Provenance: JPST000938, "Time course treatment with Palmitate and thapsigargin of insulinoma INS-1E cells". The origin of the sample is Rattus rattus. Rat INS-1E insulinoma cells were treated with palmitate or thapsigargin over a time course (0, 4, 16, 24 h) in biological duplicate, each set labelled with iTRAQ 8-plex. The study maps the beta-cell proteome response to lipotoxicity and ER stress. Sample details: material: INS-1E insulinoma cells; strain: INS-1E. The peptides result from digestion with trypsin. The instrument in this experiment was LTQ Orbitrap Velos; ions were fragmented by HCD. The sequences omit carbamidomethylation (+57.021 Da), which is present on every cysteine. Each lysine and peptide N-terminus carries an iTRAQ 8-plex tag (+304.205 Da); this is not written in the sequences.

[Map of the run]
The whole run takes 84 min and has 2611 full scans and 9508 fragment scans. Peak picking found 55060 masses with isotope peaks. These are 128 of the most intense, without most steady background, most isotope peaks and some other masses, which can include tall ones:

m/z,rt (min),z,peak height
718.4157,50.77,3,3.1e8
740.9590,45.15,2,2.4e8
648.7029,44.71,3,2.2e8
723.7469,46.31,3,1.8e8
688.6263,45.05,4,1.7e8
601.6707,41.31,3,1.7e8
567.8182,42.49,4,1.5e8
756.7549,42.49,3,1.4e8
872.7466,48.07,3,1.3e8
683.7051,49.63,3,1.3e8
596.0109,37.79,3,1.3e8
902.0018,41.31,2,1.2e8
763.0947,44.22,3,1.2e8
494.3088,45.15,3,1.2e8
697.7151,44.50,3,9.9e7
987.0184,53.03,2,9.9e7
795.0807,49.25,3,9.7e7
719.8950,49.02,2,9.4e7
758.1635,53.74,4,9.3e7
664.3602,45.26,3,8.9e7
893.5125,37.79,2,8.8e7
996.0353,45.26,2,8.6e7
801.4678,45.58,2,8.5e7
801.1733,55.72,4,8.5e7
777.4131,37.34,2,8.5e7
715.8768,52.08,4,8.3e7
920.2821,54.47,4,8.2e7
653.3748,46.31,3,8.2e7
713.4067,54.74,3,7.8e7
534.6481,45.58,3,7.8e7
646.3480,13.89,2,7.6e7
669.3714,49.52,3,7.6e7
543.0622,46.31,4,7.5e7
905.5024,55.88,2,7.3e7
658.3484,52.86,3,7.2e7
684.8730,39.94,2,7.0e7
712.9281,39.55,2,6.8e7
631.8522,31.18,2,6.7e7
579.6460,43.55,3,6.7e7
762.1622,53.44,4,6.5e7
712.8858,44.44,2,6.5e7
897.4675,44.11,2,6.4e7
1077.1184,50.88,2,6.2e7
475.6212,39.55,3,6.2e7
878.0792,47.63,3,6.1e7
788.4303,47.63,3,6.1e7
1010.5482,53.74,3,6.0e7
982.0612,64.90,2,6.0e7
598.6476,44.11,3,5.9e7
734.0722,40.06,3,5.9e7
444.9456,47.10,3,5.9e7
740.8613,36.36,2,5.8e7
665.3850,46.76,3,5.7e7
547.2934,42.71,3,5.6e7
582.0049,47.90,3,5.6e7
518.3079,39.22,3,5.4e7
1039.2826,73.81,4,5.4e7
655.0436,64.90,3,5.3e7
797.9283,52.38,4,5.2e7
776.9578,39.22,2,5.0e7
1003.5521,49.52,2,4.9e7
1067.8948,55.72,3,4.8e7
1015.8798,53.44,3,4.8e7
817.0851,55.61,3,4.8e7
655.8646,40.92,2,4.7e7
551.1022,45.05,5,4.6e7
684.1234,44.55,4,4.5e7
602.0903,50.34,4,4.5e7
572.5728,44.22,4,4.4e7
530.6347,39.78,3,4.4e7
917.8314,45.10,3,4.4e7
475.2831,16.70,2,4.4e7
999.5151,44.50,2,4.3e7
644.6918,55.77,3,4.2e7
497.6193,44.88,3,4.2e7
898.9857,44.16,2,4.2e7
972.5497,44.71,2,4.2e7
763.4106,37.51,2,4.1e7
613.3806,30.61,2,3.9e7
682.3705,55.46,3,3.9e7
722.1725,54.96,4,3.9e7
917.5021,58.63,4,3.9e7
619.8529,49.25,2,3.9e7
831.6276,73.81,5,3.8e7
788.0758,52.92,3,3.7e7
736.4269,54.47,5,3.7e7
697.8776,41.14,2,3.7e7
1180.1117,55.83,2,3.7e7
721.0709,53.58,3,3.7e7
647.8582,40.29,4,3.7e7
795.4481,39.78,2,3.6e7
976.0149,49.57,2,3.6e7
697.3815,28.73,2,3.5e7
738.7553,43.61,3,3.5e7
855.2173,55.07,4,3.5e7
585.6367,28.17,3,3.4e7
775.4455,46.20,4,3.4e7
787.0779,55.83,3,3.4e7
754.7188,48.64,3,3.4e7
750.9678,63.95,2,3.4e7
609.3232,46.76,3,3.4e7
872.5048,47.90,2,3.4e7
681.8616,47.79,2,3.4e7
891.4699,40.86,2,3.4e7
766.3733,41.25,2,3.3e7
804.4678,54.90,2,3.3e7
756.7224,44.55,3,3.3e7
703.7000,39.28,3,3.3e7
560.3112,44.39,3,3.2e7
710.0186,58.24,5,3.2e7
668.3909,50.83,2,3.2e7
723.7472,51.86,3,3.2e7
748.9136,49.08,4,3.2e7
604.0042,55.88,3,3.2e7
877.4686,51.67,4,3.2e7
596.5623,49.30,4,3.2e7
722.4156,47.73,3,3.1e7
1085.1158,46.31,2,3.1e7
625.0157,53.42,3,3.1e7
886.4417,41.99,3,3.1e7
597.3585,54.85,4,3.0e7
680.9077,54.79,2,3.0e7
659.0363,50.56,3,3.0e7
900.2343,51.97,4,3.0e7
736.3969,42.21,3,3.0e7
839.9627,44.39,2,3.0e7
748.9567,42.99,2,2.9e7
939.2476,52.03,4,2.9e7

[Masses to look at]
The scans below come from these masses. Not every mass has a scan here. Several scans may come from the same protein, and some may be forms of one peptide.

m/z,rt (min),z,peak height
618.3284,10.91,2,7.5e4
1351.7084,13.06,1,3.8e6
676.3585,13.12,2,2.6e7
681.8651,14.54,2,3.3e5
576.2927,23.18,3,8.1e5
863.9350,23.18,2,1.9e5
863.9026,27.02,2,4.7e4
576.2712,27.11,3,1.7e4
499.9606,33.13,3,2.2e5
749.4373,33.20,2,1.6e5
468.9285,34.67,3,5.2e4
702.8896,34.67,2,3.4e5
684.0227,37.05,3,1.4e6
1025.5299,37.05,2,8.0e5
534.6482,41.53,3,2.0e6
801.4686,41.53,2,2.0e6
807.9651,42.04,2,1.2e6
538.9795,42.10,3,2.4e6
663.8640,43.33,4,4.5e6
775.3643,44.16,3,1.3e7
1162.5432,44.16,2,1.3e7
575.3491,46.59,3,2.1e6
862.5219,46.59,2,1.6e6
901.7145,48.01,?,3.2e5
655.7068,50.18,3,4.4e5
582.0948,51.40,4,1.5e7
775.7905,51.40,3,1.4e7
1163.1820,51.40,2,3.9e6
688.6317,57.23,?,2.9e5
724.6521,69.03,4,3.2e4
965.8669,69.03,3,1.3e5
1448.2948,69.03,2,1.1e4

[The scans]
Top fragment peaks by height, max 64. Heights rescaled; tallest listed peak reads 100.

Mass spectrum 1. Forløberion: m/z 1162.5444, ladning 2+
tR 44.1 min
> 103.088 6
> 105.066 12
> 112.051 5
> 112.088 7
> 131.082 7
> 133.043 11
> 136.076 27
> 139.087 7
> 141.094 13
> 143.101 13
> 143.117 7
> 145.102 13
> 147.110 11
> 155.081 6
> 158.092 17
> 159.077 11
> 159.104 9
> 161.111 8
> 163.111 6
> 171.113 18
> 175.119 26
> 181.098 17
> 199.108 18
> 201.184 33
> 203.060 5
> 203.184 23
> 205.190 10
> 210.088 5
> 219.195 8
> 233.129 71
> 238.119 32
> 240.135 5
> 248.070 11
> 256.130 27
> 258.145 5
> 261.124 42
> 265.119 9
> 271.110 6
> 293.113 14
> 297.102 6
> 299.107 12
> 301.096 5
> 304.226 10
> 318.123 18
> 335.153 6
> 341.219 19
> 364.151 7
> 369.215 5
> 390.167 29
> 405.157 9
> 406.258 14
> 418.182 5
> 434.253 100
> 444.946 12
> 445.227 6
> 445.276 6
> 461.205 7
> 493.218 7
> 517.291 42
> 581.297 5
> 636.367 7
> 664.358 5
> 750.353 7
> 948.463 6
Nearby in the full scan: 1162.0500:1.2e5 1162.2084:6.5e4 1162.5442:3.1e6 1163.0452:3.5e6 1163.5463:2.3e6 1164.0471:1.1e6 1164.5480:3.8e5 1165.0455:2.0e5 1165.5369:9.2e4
ID: EM[+15.9949]FPYEASTPTGISASCR (high, 90%)
Source protein: Lamina-associated polypeptide 2, isoform beta (Tmpo, Q62733, Rattus norvegicus)
Fragment matches:
| m/z | ion |
|---|---|
| 175.119 | y(1) |
| 335.153 | y(2) |
| 493.218 | y(4) |
| 750.353 | y(7) |
| 948.463 | y(9) |
| 434.253 | b(1) |
| 581.297 | b(2) |
| 158.092 | y(1)-NH3 |
| 318.123 | y(2)-NH3 |
| 405.157 | y(3)-NH3 |
| 517.291 | b(2)-CH4SO |
| 664.358 | b(3)-CH4SO |
| 406.258 | a(1) |
| 238.119 | PTG-H2O internal |
| 240.135 | GIS-H2O internal |
| 256.130 | PTG internal |
| 258.145 | GIS internal |
| 364.151 | YEA internal |
| 369.215 | PTGI internal |
| 390.167 | PYE internal |
| 461.205 | PYEA internal |
| 112.088 | immonium R-NH3 |
| 133.043 | immonium C(cam) |
| 136.076 | immonium Y |

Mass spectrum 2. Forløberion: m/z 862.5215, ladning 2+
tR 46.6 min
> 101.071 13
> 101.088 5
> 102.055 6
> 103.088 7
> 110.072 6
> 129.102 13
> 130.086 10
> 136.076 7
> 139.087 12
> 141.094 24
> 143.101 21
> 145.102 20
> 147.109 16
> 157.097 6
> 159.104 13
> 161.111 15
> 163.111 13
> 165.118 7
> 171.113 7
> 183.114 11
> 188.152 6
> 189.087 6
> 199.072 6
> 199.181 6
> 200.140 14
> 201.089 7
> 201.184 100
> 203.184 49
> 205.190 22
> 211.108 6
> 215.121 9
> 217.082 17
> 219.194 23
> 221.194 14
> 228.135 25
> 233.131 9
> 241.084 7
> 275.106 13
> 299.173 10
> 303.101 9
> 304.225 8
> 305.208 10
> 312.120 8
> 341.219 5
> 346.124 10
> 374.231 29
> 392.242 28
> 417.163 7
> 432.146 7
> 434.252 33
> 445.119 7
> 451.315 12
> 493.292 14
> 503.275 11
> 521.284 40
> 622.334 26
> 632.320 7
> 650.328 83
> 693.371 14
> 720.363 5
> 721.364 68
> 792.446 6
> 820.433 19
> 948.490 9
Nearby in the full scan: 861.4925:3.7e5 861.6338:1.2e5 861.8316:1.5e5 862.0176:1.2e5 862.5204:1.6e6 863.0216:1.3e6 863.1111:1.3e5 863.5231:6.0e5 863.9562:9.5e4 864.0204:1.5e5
ID: SEEAVQVLIK (very high, 99%)
Source protein: Ankyrin repeat domain 44 (Ankrd44, A0ABK0LPV5, Rattus norvegicus)
Fragment matches:
| m/z | ion |
|---|---|
| 451.315 | y(1) |
| 392.242 | b(1) |
| 521.284 | b(2) |
| 650.328 | b(3) |
| 721.364 | b(4) |
| 820.433 | b(5) |
| 948.490 | b(6) |
| 503.275 | b(2)-H2O |
| 632.320 | b(3)-H2O |
| 493.292 | a(2) |
| 622.334 | a(3) |
| 693.371 | a(4) |
| 792.446 | a(5) |
| 299.173 | AVQ internal |
| 341.219 | QVL internal |
| 101.071 | immonium Q |
| 102.055 | immonium E |
| 305.208 | intact tag |

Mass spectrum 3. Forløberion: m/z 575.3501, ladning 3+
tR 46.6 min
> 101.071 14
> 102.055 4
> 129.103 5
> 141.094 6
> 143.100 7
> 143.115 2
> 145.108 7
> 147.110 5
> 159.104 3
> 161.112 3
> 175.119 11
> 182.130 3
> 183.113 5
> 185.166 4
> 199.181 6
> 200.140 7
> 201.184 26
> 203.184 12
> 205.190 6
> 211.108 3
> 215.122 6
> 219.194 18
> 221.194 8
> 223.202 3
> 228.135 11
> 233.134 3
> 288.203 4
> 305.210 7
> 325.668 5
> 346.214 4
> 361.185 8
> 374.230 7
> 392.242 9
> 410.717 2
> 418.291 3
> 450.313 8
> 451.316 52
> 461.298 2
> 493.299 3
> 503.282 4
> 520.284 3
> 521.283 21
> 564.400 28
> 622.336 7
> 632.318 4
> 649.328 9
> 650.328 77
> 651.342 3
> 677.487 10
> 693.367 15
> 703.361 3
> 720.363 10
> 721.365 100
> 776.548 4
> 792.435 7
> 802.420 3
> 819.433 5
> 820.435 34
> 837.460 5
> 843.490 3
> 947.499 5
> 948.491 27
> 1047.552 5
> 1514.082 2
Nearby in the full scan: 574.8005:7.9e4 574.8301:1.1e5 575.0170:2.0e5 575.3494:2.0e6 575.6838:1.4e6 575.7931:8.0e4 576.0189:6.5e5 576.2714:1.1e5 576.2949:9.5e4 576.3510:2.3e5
The same neutral mass as scan 2, at another charge and at about the same time. Shared peaks include scan 2's b(1), b(2), b(3), b(4), b(5), b(6) and y(1).
ID: SEEAVQVLIK (very high, 99%)
Source protein: Ankyrin repeat domain 44 (Ankrd44, A0ABK0LPV5, Rattus norvegicus)
Fragment matches:
| m/z | ion |
|---|---|
| 451.316 | y(1) |
| 564.400 | y(2) |
| 677.487 | y(3) |
| 776.548 | y(4) |
| 392.242 | b(1) |
| 521.283 | b(2) |
| 650.328 | b(3) |
| 721.365 | b(4) |
| 820.435 | b(5) |
| 948.491 | b(6) |
| 1047.552 | b(7) |
| 503.282 | b(2)-H2O |
| 632.318 | b(3)-H2O |
| 703.361 | b(4)-H2O |
| 802.420 | b(5)-H2O |
| 493.299 | a(2) |
| 622.336 | a(3) |
| 693.367 | a(4) |
| 792.435 | a(5) |
| 200.140 | VQ-CO internal |
| 228.135 | VQ internal |
| 101.071 | immonium Q |
| 102.055 | immonium E |
| 305.210 | intact tag |
| 651.342 | b(3)+i |

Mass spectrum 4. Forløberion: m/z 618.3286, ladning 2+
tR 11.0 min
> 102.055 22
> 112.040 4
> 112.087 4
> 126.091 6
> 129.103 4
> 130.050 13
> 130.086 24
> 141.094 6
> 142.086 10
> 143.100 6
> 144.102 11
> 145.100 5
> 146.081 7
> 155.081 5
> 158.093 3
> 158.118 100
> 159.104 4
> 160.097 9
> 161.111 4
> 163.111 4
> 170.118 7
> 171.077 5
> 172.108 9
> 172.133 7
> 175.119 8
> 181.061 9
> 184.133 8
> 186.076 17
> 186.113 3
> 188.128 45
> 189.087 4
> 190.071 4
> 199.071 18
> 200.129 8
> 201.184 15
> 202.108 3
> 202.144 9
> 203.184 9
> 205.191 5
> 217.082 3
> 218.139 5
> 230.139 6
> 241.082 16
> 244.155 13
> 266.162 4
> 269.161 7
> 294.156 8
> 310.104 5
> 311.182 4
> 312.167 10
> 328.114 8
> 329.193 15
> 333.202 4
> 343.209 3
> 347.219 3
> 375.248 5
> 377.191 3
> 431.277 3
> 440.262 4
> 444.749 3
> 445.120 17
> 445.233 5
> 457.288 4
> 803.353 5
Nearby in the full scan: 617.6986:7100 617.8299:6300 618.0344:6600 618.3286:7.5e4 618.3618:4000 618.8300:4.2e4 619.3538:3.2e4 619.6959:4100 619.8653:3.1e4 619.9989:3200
ID: unidentified

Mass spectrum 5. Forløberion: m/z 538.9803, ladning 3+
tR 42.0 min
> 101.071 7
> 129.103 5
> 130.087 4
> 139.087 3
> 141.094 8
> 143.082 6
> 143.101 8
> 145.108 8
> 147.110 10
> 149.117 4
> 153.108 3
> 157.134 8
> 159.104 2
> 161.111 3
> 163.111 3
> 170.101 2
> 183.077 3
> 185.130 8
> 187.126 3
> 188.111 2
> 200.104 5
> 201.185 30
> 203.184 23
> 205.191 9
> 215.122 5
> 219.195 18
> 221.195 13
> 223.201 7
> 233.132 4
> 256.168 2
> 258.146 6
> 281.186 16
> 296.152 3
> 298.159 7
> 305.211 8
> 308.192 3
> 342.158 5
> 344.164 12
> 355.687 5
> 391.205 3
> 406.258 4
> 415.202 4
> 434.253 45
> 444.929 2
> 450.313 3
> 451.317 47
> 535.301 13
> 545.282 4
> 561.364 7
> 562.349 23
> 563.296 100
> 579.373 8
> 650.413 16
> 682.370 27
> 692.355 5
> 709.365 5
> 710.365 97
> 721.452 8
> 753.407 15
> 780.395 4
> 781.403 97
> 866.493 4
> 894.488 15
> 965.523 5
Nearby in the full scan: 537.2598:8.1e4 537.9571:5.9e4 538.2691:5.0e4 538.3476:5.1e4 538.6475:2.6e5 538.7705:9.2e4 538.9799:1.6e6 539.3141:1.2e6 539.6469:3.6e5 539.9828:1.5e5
ID: EEFALAAQK (very high, 99%)
Source protein: Electrogenic aspartate/glutamate antiporter SLC25A13, mitochondrial (Slc25a13, F1LZW6, Rattus norvegicus)
Fragment matches:
| m/z | ion |
|---|---|
| 451.317 | y(1) |
| 579.373 | y(2) |
| 650.413 | y(3) |
| 721.452 | y(4) |
| 434.253 | b(1) |
| 563.296 | b(2) |
| 710.365 | b(3) |
| 781.403 | b(4) |
| 894.488 | b(5) |
| 965.523 | b(6) |
| 561.364 | y(2)-H2O |
| 562.349 | y(2)-NH3 |
| 545.282 | b(2)-H2O |
| 692.355 | b(3)-H2O |
| 406.258 | a(1) |
| 535.301 | a(2) |
| 682.370 | a(3) |
| 753.407 | a(4) |
| 866.493 | a(5) |
| 143.082 | AA internal |
| 157.134 | AL-CO internal |
| 185.130 | AL internal |
| 200.104 | AQ internal |
| 256.168 | ALA internal |
| 101.071 | immonium Q |
| 305.211 | intact tag |

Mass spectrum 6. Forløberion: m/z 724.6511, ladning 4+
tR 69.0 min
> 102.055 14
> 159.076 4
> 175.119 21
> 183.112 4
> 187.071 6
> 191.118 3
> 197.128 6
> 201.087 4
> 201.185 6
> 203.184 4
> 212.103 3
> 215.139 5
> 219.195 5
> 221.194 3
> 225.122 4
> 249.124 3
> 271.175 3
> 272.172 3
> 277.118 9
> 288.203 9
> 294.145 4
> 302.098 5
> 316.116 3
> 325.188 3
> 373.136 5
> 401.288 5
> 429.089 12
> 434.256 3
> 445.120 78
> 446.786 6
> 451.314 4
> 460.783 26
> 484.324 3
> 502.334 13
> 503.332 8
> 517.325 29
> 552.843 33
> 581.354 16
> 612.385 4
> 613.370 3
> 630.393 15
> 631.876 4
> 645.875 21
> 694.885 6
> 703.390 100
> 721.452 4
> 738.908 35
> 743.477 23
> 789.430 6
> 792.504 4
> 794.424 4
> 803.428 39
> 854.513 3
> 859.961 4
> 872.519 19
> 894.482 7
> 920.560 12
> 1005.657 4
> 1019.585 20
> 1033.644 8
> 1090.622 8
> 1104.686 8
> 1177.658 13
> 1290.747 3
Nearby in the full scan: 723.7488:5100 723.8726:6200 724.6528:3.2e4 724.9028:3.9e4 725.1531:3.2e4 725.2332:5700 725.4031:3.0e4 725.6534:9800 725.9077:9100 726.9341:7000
ID: RLFAQLAGEDAEISAFELQTILR (very high, 99%)
Source protein: Calpain-2 catalytic subunit (Capn2, Q07009, Rattus norvegicus)
Fragment matches:
| m/z | ion |
|---|---|
| 175.119 | y(1) |
| 288.203 | y(2) |
| 401.288 | y(3) |
| 502.334 | y(4) |
| 630.393 | y(5) |
| 743.477 | y(6) |
| 872.519 | y(7) |
| 1019.585 | y(8) |
| 1090.622 | y(9) |
| 1177.658 | y(10) |
| 792.504 | b(4) |
| 920.560 | b(5) |
| 460.783 | b(5)²⁺ |
| 1033.644 | b(6) |
| 517.325 | b(6)²⁺ |
| 1104.686 | b(7) |
| 552.843 | b(7)²⁺ |
| 581.354 | b(8)²⁺ |
| 1290.747 | b(9) |
| 645.875 | b(9)²⁺ |
| 703.390 | b(10)²⁺ |
| 738.908 | b(11)²⁺ |
| 803.428 | b(12)²⁺ |
| 271.175 | y(2)-NH3 |
| 484.324 | y(4)-H2O |
| 612.385 | y(5)-H2O |
| 613.370 | y(5)-NH3 |
| 854.513 | y(7)-H2O |
| 694.885 | b(10)-NH3²⁺ |
| 794.424 | b(12)-H2O²⁺ |
| 894.482 | b(14)-H2O²⁺ |
| 1005.657 | a(6) |
| 159.076 | SA internal |
| 187.071 | GE internal |
| 197.128 | TI-H2O internal |
| 201.087 | AE internal |
| 215.139 | TI internal |
| 249.124 | FE-CO internal |
| 277.118 | FE internal |
| 302.098 | GED internal |
| 316.116 | EDA internal |
| 373.136 | AGED internal |
| 102.055 | immonium E |
| 503.332 | y(4)+i |

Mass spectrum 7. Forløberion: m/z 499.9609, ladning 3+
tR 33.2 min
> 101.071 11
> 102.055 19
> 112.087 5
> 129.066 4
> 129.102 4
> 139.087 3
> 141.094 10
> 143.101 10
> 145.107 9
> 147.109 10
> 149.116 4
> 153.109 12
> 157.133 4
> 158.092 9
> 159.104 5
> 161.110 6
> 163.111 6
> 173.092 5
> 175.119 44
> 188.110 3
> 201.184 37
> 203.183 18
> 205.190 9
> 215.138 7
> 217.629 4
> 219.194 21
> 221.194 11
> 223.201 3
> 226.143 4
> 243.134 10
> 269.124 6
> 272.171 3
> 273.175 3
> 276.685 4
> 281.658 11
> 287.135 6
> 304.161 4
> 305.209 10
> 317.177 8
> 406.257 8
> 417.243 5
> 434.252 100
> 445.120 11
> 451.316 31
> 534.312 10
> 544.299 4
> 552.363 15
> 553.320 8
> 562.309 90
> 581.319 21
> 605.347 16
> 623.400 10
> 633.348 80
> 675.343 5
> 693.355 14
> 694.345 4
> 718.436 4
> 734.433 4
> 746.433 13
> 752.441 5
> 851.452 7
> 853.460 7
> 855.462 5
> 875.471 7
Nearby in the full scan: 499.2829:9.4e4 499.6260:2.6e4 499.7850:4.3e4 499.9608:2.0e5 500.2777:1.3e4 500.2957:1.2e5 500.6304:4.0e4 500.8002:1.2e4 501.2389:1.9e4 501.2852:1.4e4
ID: EQALEATK (very high, 99%)
Source protein: Rhotekin (Rtkn, Q6V7V2, Rattus norvegicus)
Fragment matches:
| m/z | ion |
|---|---|
| 451.316 | y(1) |
| 552.363 | y(2) |
| 276.685 | y(2)²⁺ |
| 623.400 | y(3) |
| 752.441 | y(4) |
| 434.252 | b(1) |
| 562.309 | b(2) |
| 633.348 | b(3) |
| 746.433 | b(4) |
| 875.471 | b(5) |
| 734.433 | y(4)-H2O |
| 544.299 | b(2)-H2O |
| 406.257 | a(1) |
| 534.312 | a(2) |
| 605.347 | a(3) |
| 718.436 | a(4) |
| 173.092 | AT internal |
| 215.138 | LE-CO internal |
| 243.134 | LE internal |
| 101.071 | immonium Q |
| 102.055 | immonium E |
| 305.209 | intact tag |

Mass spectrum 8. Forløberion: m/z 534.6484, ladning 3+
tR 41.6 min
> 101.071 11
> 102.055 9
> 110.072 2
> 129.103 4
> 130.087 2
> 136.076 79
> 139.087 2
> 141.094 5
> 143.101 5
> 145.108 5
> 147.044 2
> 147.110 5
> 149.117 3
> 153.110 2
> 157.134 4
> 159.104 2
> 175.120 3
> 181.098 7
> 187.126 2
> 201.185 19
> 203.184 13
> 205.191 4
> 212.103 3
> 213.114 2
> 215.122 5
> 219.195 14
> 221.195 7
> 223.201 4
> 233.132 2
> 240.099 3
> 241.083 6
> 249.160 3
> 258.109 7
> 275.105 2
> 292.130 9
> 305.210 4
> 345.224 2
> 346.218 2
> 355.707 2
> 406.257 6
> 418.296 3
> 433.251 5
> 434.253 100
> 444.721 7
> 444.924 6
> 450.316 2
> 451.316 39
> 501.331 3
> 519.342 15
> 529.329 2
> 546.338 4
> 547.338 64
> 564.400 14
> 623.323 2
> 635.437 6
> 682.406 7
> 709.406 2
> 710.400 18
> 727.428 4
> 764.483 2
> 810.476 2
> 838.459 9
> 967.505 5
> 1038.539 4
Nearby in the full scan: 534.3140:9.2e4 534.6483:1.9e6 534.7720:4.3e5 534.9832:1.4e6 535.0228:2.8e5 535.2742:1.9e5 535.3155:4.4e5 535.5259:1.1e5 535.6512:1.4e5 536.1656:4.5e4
ID: EIYQEALK (very high, 99%)
Source protein: Tetratricopeptide repeat protein 19, mitochondrial (Ttc19, D4A6D7, Rattus norvegicus)
Fragment matches:
| m/z | ion |
|---|---|
| 451.316 | y(1) |
| 564.400 | y(2) |
| 635.437 | y(3) |
| 764.483 | y(4) |
| 434.253 | b(1) |
| 547.338 | b(2) |
| 710.400 | b(3) |
| 838.459 | b(4) |
| 967.505 | b(5) |
| 1038.539 | b(6) |
| 529.329 | b(2)-H2O |
| 406.257 | a(1) |
| 519.342 | a(2) |
| 682.406 | a(3) |
| 240.099 | QE-H2O internal |
| 258.109 | QE internal |
| 292.130 | YQ internal |
| 101.071 | immonium Q |
| 102.055 | immonium E |
| 136.076 | immonium Y |
| 305.210 | intact tag |

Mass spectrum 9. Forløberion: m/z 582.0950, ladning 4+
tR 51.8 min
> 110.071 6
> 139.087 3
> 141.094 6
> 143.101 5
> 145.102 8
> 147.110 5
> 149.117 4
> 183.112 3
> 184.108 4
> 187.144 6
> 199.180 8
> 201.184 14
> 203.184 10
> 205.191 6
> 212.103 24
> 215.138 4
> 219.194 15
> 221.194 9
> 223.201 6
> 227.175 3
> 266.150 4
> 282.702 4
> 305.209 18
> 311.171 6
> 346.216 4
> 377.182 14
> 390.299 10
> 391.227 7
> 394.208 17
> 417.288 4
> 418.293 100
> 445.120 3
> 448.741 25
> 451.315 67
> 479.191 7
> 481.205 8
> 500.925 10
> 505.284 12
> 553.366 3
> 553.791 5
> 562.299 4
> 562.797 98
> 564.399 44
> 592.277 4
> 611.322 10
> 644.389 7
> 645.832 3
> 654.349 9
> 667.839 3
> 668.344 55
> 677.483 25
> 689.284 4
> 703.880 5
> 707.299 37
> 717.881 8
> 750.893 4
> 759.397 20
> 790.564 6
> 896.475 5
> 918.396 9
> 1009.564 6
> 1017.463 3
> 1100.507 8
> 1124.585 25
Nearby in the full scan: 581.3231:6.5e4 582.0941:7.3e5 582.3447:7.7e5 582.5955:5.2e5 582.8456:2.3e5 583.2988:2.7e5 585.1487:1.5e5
ID: IPEHDLDPNVTIILK (very high, 99%)
Source protein: Ribosome-binding protein 1 (Rrbp1, F1M853, Rattus norvegicus)
Fragment matches:
| m/z | ion |
|---|---|
| 451.315 | y(1) |
| 564.399 | y(2) |
| 282.702 | y(2)²⁺ |
| 677.483 | y(3) |
| 790.564 | y(4) |
| 418.293 | b(1) |
| 644.389 | b(3) |
| 391.227 | b(4)²⁺ |
| 896.475 | b(5) |
| 448.741 | b(5)²⁺ |
| 1009.564 | b(6) |
| 505.284 | b(6)²⁺ |
| 1124.585 | b(7) |
| 562.797 | b(7)²⁺ |
| 611.322 | b(8)²⁺ |
| 668.344 | b(9)²⁺ |
| 717.881 | b(10)²⁺ |
| 553.791 | b(7)-H2O²⁺ |
| 759.397 | b(11)-H2O²⁺ |
| 390.299 | a(1) |
| 184.108 | PN-CO internal |
| 187.144 | TI-CO internal |
| 199.180 | II-CO internal |
| 212.103 | PN internal |
| 215.138 | TI internal |
| 227.175 | II internal |
| 311.171 | PNV internal |
| 479.191 | PEHD internal |
| 481.205 | HDLD internal |
| 592.277 | PEHDL internal |
| 707.299 | PEHDLD internal |
| 110.071 | immonium H |
| 305.209 | intact tag |

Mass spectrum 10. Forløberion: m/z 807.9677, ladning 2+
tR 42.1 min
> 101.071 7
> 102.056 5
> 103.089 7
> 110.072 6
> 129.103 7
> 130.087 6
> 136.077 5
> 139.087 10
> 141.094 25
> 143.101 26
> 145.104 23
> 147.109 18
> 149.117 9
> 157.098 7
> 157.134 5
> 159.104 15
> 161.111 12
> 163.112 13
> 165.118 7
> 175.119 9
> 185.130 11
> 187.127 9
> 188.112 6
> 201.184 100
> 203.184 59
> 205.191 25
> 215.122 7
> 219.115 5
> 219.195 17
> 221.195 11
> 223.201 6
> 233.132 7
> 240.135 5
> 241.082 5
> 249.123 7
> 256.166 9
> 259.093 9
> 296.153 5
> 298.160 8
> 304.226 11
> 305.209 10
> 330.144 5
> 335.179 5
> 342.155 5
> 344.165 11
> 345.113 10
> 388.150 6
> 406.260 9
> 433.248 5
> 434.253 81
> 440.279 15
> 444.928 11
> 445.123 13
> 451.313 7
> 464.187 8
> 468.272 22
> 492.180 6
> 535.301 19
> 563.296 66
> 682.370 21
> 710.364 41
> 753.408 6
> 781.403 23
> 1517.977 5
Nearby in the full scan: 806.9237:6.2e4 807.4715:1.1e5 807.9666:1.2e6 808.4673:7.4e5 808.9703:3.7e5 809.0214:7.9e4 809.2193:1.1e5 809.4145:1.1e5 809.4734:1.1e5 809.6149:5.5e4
Same neutral mass as scan 5, in a different charge state and at about the same time. The peaks in common include that scan's b(1), b(2), b(3), b(4) and y(1).
ID: EEFALAAQK (very high, 99%)
Source protein: Electrogenic aspartate/glutamate antiporter SLC25A13, mitochondrial (Slc25a13, F1LZW6, Rattus norvegicus)
Fragment matches:
| m/z | ion |
|---|---|
| 451.313 | y(1) |
| 434.253 | b(1) |
| 563.296 | b(2) |
| 710.364 | b(3) |
| 781.403 | b(4) |
| 406.260 | a(1) |
| 535.301 | a(2) |
| 682.370 | a(3) |
| 753.408 | a(4) |
| 256.166 | ALA internal |
| 101.071 | immonium Q |
| 102.056 | immonium E |
| 305.209 | intact tag |

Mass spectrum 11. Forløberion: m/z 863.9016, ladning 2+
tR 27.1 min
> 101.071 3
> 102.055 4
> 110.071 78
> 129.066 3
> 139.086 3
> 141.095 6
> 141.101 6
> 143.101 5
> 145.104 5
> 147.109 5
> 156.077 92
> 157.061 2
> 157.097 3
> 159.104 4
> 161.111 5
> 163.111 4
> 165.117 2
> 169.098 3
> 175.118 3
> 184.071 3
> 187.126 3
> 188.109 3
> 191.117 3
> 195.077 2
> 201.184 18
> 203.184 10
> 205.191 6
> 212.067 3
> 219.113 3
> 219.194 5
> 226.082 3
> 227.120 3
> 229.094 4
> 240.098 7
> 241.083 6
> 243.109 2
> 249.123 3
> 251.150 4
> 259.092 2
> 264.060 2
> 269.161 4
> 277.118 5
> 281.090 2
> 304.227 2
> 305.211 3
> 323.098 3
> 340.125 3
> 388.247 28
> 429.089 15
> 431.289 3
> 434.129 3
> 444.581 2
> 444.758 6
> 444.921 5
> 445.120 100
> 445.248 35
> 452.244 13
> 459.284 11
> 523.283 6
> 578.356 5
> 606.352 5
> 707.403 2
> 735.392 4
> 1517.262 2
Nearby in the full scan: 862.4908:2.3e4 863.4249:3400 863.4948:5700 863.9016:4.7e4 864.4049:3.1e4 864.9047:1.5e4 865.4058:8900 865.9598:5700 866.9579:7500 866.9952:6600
ID: M[+15.9949]AFEEQNNSSLH (high, 90%)
Source protein: Zinc finger protein 821 (Zfp821, A0A8I6AJR5, Rattus norvegicus)
Fragment matches:
| m/z | ion |
|---|---|
| 156.077 | y(1) |
| 269.161 | y(2) |
| 452.244 | b(1) |
| 523.283 | b(2) |
| 251.150 | y(2)-H2O |
| 459.284 | b(2)-CH4SO |
| 606.352 | b(3)-CH4SO |
| 735.392 | b(4)-CH4SO |
| 101.071 | immonium Q |
| 102.055 | immonium E |
| 110.071 | immonium H |
| 305.211 | intact tag |

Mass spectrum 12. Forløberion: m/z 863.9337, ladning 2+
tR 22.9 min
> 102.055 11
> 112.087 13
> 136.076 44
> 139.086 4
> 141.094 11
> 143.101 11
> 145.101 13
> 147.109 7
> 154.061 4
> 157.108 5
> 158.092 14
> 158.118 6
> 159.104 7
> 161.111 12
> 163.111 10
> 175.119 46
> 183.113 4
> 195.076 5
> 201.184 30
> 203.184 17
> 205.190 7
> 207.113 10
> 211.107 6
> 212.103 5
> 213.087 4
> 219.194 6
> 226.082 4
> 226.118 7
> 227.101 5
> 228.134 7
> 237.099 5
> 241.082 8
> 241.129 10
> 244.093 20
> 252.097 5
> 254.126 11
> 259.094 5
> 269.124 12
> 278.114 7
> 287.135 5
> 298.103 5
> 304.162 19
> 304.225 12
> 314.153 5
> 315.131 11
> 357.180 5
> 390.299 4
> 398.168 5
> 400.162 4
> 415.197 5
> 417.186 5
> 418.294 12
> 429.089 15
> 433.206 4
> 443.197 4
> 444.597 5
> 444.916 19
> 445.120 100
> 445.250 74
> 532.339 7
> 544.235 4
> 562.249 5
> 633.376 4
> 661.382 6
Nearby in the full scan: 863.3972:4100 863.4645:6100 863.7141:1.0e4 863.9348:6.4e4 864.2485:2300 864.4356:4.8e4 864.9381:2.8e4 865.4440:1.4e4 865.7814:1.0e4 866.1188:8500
ID: LNEAYNREEER (very high, 99%)
Source protein: Receptor-interacting serine/threonine-protein kinase 1 (Ripk1, A6J7H3, Rattus norvegicus)
Fragment matches:
| m/z | ion |
|---|---|
| 175.119 | y(1) |
| 304.162 | y(2) |
| 433.206 | y(3) |
| 562.249 | y(4) |
| 418.294 | b(1) |
| 532.339 | b(2) |
| 661.382 | b(3) |
| 157.108 | y(1)-H2O |
| 158.092 | y(1)-NH3 |
| 287.135 | y(2)-NH3 |
| 415.197 | y(3)-H2O |
| 544.235 | y(4)-H2O |
| 390.299 | a(1) |
| 315.131 | NEA internal |
| 102.055 | immonium E |
| 112.087 | immonium R-NH3 |
| 136.076 | immonium Y |

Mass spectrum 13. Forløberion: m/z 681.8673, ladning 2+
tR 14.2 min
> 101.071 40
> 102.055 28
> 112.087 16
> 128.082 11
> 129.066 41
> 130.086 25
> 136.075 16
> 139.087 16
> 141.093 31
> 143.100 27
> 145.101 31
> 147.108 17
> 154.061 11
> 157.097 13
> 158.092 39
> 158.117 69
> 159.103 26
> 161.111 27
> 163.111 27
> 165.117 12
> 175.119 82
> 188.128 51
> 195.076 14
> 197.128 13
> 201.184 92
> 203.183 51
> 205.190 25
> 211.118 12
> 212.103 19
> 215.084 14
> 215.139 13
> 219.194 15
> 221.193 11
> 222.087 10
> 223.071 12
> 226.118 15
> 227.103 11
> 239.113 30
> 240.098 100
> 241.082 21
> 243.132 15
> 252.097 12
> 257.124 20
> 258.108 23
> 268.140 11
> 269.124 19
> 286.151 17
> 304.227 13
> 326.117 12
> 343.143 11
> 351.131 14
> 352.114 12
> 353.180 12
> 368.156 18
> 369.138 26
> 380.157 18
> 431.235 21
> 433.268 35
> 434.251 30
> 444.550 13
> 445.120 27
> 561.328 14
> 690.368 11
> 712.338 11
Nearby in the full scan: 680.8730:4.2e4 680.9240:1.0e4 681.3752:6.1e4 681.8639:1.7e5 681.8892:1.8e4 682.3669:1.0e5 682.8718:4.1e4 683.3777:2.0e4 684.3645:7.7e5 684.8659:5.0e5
ID: QQELEQQR (high, 90%)
Source protein: Histone deacetylase (Hdac5, A0A8I6G4R8, Rattus norvegicus)
Fragment matches:
| m/z | ion |
|---|---|
| 175.119 | y(1) |
| 431.235 | y(3) |
| 433.268 | b(1) |
| 561.328 | b(2) |
| 690.368 | b(3) |
| 158.092 | y(1)-NH3 |
| 286.151 | y(2)-NH3 |
| 101.071 | immonium Q |
| 102.055 | immonium E |
| 112.087 | immonium R-NH3 |

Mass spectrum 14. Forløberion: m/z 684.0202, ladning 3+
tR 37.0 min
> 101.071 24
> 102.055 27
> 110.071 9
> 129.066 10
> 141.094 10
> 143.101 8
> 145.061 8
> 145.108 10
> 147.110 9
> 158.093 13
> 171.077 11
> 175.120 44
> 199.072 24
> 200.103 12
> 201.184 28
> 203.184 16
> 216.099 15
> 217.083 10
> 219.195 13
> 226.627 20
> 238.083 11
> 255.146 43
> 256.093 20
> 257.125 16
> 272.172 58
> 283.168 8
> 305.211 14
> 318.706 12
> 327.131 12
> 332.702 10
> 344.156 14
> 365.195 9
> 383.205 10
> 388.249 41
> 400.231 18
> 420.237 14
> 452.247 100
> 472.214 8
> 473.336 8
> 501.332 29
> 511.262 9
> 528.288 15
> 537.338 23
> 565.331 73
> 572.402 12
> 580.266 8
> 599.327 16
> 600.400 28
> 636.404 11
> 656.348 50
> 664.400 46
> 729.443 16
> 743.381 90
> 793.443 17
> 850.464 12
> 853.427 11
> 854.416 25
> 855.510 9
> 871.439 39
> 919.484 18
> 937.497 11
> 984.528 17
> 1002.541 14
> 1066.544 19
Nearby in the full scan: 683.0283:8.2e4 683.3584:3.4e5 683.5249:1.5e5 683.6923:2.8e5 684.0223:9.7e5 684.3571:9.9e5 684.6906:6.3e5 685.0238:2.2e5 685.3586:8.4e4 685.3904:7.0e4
ID: M[+15.9949]LVEGSELQSGAQQPR (very high, 99%)
Source protein: Thymidylate synthase (Tyms, P45352, Rattus norvegicus)
Fragment matches:
| m/z | ion |
|---|---|
| 175.120 | y(1) |
| 272.172 | y(2) |
| 400.231 | y(3) |
| 528.288 | y(4) |
| 599.327 | y(5) |
| 656.348 | y(6) |
| 743.381 | y(7) |
| 871.439 | y(8) |
| 984.528 | y(9) |
| 452.247 | b(1) |
| 565.331 | b(2) |
| 664.400 | b(3) |
| 793.443 | b(4) |
| 850.464 | b(5) |
| 937.497 | b(6) |
| 1066.544 | b(7) |
| 158.093 | y(1)-NH3 |
| 255.146 | y(2)-NH3 |
| 383.205 | y(3)-NH3 |
| 511.262 | y(4)-NH3 |
| 853.427 | y(8)-H2O |
| 854.416 | y(8)-NH3 |
| 501.332 | b(2)-CH4SO |
| 600.400 | b(3)-CH4SO |
| 729.443 | b(4)-CH4SO |
| 919.484 | b(6)-H2O |
| 1002.541 | b(7)-CH4SO |
| 537.338 | a(2) |
| 636.404 | a(3) |
| 129.066 | GA internal |
| 145.061 | GS internal |
| 199.072 | SE-H2O internal |
| 200.103 | AQ internal |
| 216.099 | QS internal |
| 217.083 | SE internal |
| 257.125 | QQ internal |
| 344.156 | QSGA internal |
| 101.071 | immonium Q |
| 102.055 | immonium E |
| 305.211 | intact tag |

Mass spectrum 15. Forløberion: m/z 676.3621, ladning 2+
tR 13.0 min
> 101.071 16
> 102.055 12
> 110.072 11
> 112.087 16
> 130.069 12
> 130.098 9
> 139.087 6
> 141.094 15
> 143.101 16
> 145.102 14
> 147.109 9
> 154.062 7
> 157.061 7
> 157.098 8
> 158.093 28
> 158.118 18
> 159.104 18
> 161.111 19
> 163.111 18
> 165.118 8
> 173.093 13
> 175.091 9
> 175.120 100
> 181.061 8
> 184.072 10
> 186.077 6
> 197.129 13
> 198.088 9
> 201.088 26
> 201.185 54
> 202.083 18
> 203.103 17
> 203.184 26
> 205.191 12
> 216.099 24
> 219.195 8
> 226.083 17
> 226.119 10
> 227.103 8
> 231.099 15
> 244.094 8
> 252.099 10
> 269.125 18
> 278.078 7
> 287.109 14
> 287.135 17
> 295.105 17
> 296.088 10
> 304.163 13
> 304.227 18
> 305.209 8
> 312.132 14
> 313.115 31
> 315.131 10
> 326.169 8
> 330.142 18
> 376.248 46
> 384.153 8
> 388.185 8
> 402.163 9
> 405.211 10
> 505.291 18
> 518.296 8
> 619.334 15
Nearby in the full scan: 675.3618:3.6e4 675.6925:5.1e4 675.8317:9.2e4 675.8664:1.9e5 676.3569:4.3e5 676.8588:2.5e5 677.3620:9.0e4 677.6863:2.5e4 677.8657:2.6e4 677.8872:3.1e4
ID: AENSQLTER (high, 90%)
Source protein: Ribosome-binding protein 1 (Rrbp1, F1M853, Rattus norvegicus)
Fragment matches:
| m/z | ion |
|---|---|
| 175.120 | y(1) |
| 304.163 | y(2) |
| 405.211 | y(3) |
| 518.296 | y(4) |
| 376.248 | b(1) |
| 505.291 | b(2) |
| 619.334 | b(3) |
| 158.093 | y(1)-NH3 |
| 287.135 | y(2)-NH3 |
| 388.185 | y(3)-NH3 |
| 312.132 | NSQ-H2O internal |
| 330.142 | NSQ internal |
| 101.071 | immonium Q |
| 102.055 | immonium E |
| 112.087 | immonium R-NH3 |
| 305.209 | intact tag |

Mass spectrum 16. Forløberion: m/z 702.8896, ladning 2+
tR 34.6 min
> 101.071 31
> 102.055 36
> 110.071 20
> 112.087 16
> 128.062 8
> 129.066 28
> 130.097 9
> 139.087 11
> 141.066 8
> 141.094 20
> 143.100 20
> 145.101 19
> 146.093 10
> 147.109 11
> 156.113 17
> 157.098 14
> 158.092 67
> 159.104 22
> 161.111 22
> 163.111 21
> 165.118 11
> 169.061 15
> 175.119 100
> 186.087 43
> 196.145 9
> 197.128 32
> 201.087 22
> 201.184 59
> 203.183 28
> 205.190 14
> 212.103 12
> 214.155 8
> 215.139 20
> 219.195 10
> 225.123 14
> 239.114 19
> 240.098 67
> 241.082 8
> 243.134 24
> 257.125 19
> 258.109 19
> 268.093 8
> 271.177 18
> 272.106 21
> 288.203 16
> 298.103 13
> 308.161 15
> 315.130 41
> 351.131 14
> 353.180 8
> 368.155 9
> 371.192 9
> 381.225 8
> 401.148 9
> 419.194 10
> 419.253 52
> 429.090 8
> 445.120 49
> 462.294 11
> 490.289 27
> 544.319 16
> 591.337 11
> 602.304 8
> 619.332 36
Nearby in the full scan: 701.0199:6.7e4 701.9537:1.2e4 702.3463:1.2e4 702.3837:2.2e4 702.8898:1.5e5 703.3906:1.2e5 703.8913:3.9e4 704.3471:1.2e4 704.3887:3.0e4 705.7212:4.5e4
ID: NAELEQQLR (very high, 99%)
Source protein: Homer protein homolog 3 (Homer3, Q9Z2X5, Rattus norvegicus)
Fragment matches:
| m/z | ion |
|---|---|
| 175.119 | y(1) |
| 288.203 | y(2) |
| 544.319 | y(4) |
| 419.253 | b(1) |
| 490.289 | b(2) |
| 619.332 | b(3) |
| 158.092 | y(1)-NH3 |
| 271.177 | y(2)-NH3 |
| 602.304 | b(3)-NH3 |
| 462.294 | a(2) |
| 591.337 | a(3) |
| 353.180 | LEQ-H2O internal |
| 371.192 | LEQ internal |
| 101.071 | immonium Q |
| 102.055 | immonium E |
| 112.087 | immonium R-NH3 |

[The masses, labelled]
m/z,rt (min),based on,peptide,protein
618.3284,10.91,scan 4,unassigned,-
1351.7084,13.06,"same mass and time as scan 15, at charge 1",AENSQLTER,Rrbp1
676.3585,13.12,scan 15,AENSQLTER,Rrbp1
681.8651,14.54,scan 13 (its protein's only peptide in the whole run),QQELEQQR,Hdac5 (rests on one peptide)
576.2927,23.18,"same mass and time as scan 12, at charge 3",LNEAYNREEER,Ripk1
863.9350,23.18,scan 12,LNEAYNREEER,Ripk1
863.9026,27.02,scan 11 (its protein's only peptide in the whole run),M[+15.9949]AFEEQNNSSLH,Zfp821 (rests on one peptide)
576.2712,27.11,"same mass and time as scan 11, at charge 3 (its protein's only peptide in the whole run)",M[+15.9949]AFEEQNNSSLH,Zfp821 (rests on one peptide)
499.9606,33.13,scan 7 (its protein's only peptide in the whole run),EQALEATK,Rtkn (rests on one peptide)
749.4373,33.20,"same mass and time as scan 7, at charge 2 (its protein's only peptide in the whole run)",EQALEATK,Rtkn (rests on one peptide)
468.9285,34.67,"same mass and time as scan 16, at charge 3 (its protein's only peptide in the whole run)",NAELEQQLR,Homer3 (rests on one peptide)
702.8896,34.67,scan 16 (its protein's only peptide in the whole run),NAELEQQLR,Homer3 (rests on one peptide)
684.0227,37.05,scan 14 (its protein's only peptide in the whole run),M[+15.9949]LVEGSELQSGAQQPR,Tyms (rests on one peptide)
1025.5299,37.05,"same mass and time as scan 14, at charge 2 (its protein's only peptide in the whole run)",M[+15.9949]LVEGSELQSGAQQPR,Tyms (rests on one peptide)
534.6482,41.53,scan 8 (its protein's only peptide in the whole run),EIYQEALK,Ttc19 (rests on one peptide)
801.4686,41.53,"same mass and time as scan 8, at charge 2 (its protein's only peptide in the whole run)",EIYQEALK,Ttc19 (rests on one peptide)
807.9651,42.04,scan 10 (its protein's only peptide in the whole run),EEFALAAQK,Slc25a13 (rests on one peptide)
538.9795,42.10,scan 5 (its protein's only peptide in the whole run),EEFALAAQK,Slc25a13 (rests on one peptide)
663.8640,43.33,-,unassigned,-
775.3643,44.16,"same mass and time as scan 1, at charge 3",EM[+15.9949]FPYEASTPTGISASCR,Tmpo
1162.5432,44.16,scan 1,EM[+15.9949]FPYEASTPTGISASCR,Tmpo
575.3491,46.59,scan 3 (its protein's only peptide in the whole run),SEEAVQVLIK,Ankrd44 (rests on one peptide)
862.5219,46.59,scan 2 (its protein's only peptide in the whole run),SEEAVQVLIK,Ankrd44 (rests on one peptide)
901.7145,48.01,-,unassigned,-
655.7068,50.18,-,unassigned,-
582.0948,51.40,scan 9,IPEHDLDPNVTIILK,Rrbp1
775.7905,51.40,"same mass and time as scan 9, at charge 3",IPEHDLDPNVTIILK,Rrbp1
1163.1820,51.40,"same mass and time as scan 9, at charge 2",IPEHDLDPNVTIILK,Rrbp1
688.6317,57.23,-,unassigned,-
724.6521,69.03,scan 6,RLFAQLAGEDAEISAFELQTILR,Capn2
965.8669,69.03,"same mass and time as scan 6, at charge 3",RLFAQLAGEDAEISAFELQTILR,Capn2
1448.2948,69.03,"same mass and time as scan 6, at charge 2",RLFAQLAGEDAEISAFELQTILR,Capn2

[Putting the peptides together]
- Scans 9 and 15: 2 peptides of Ribosome-binding protein 1 (Rrbp1, F1M853, Rattus norvegicus). These scans cover residues 83-97 and 998-1006 of its 1453 residues.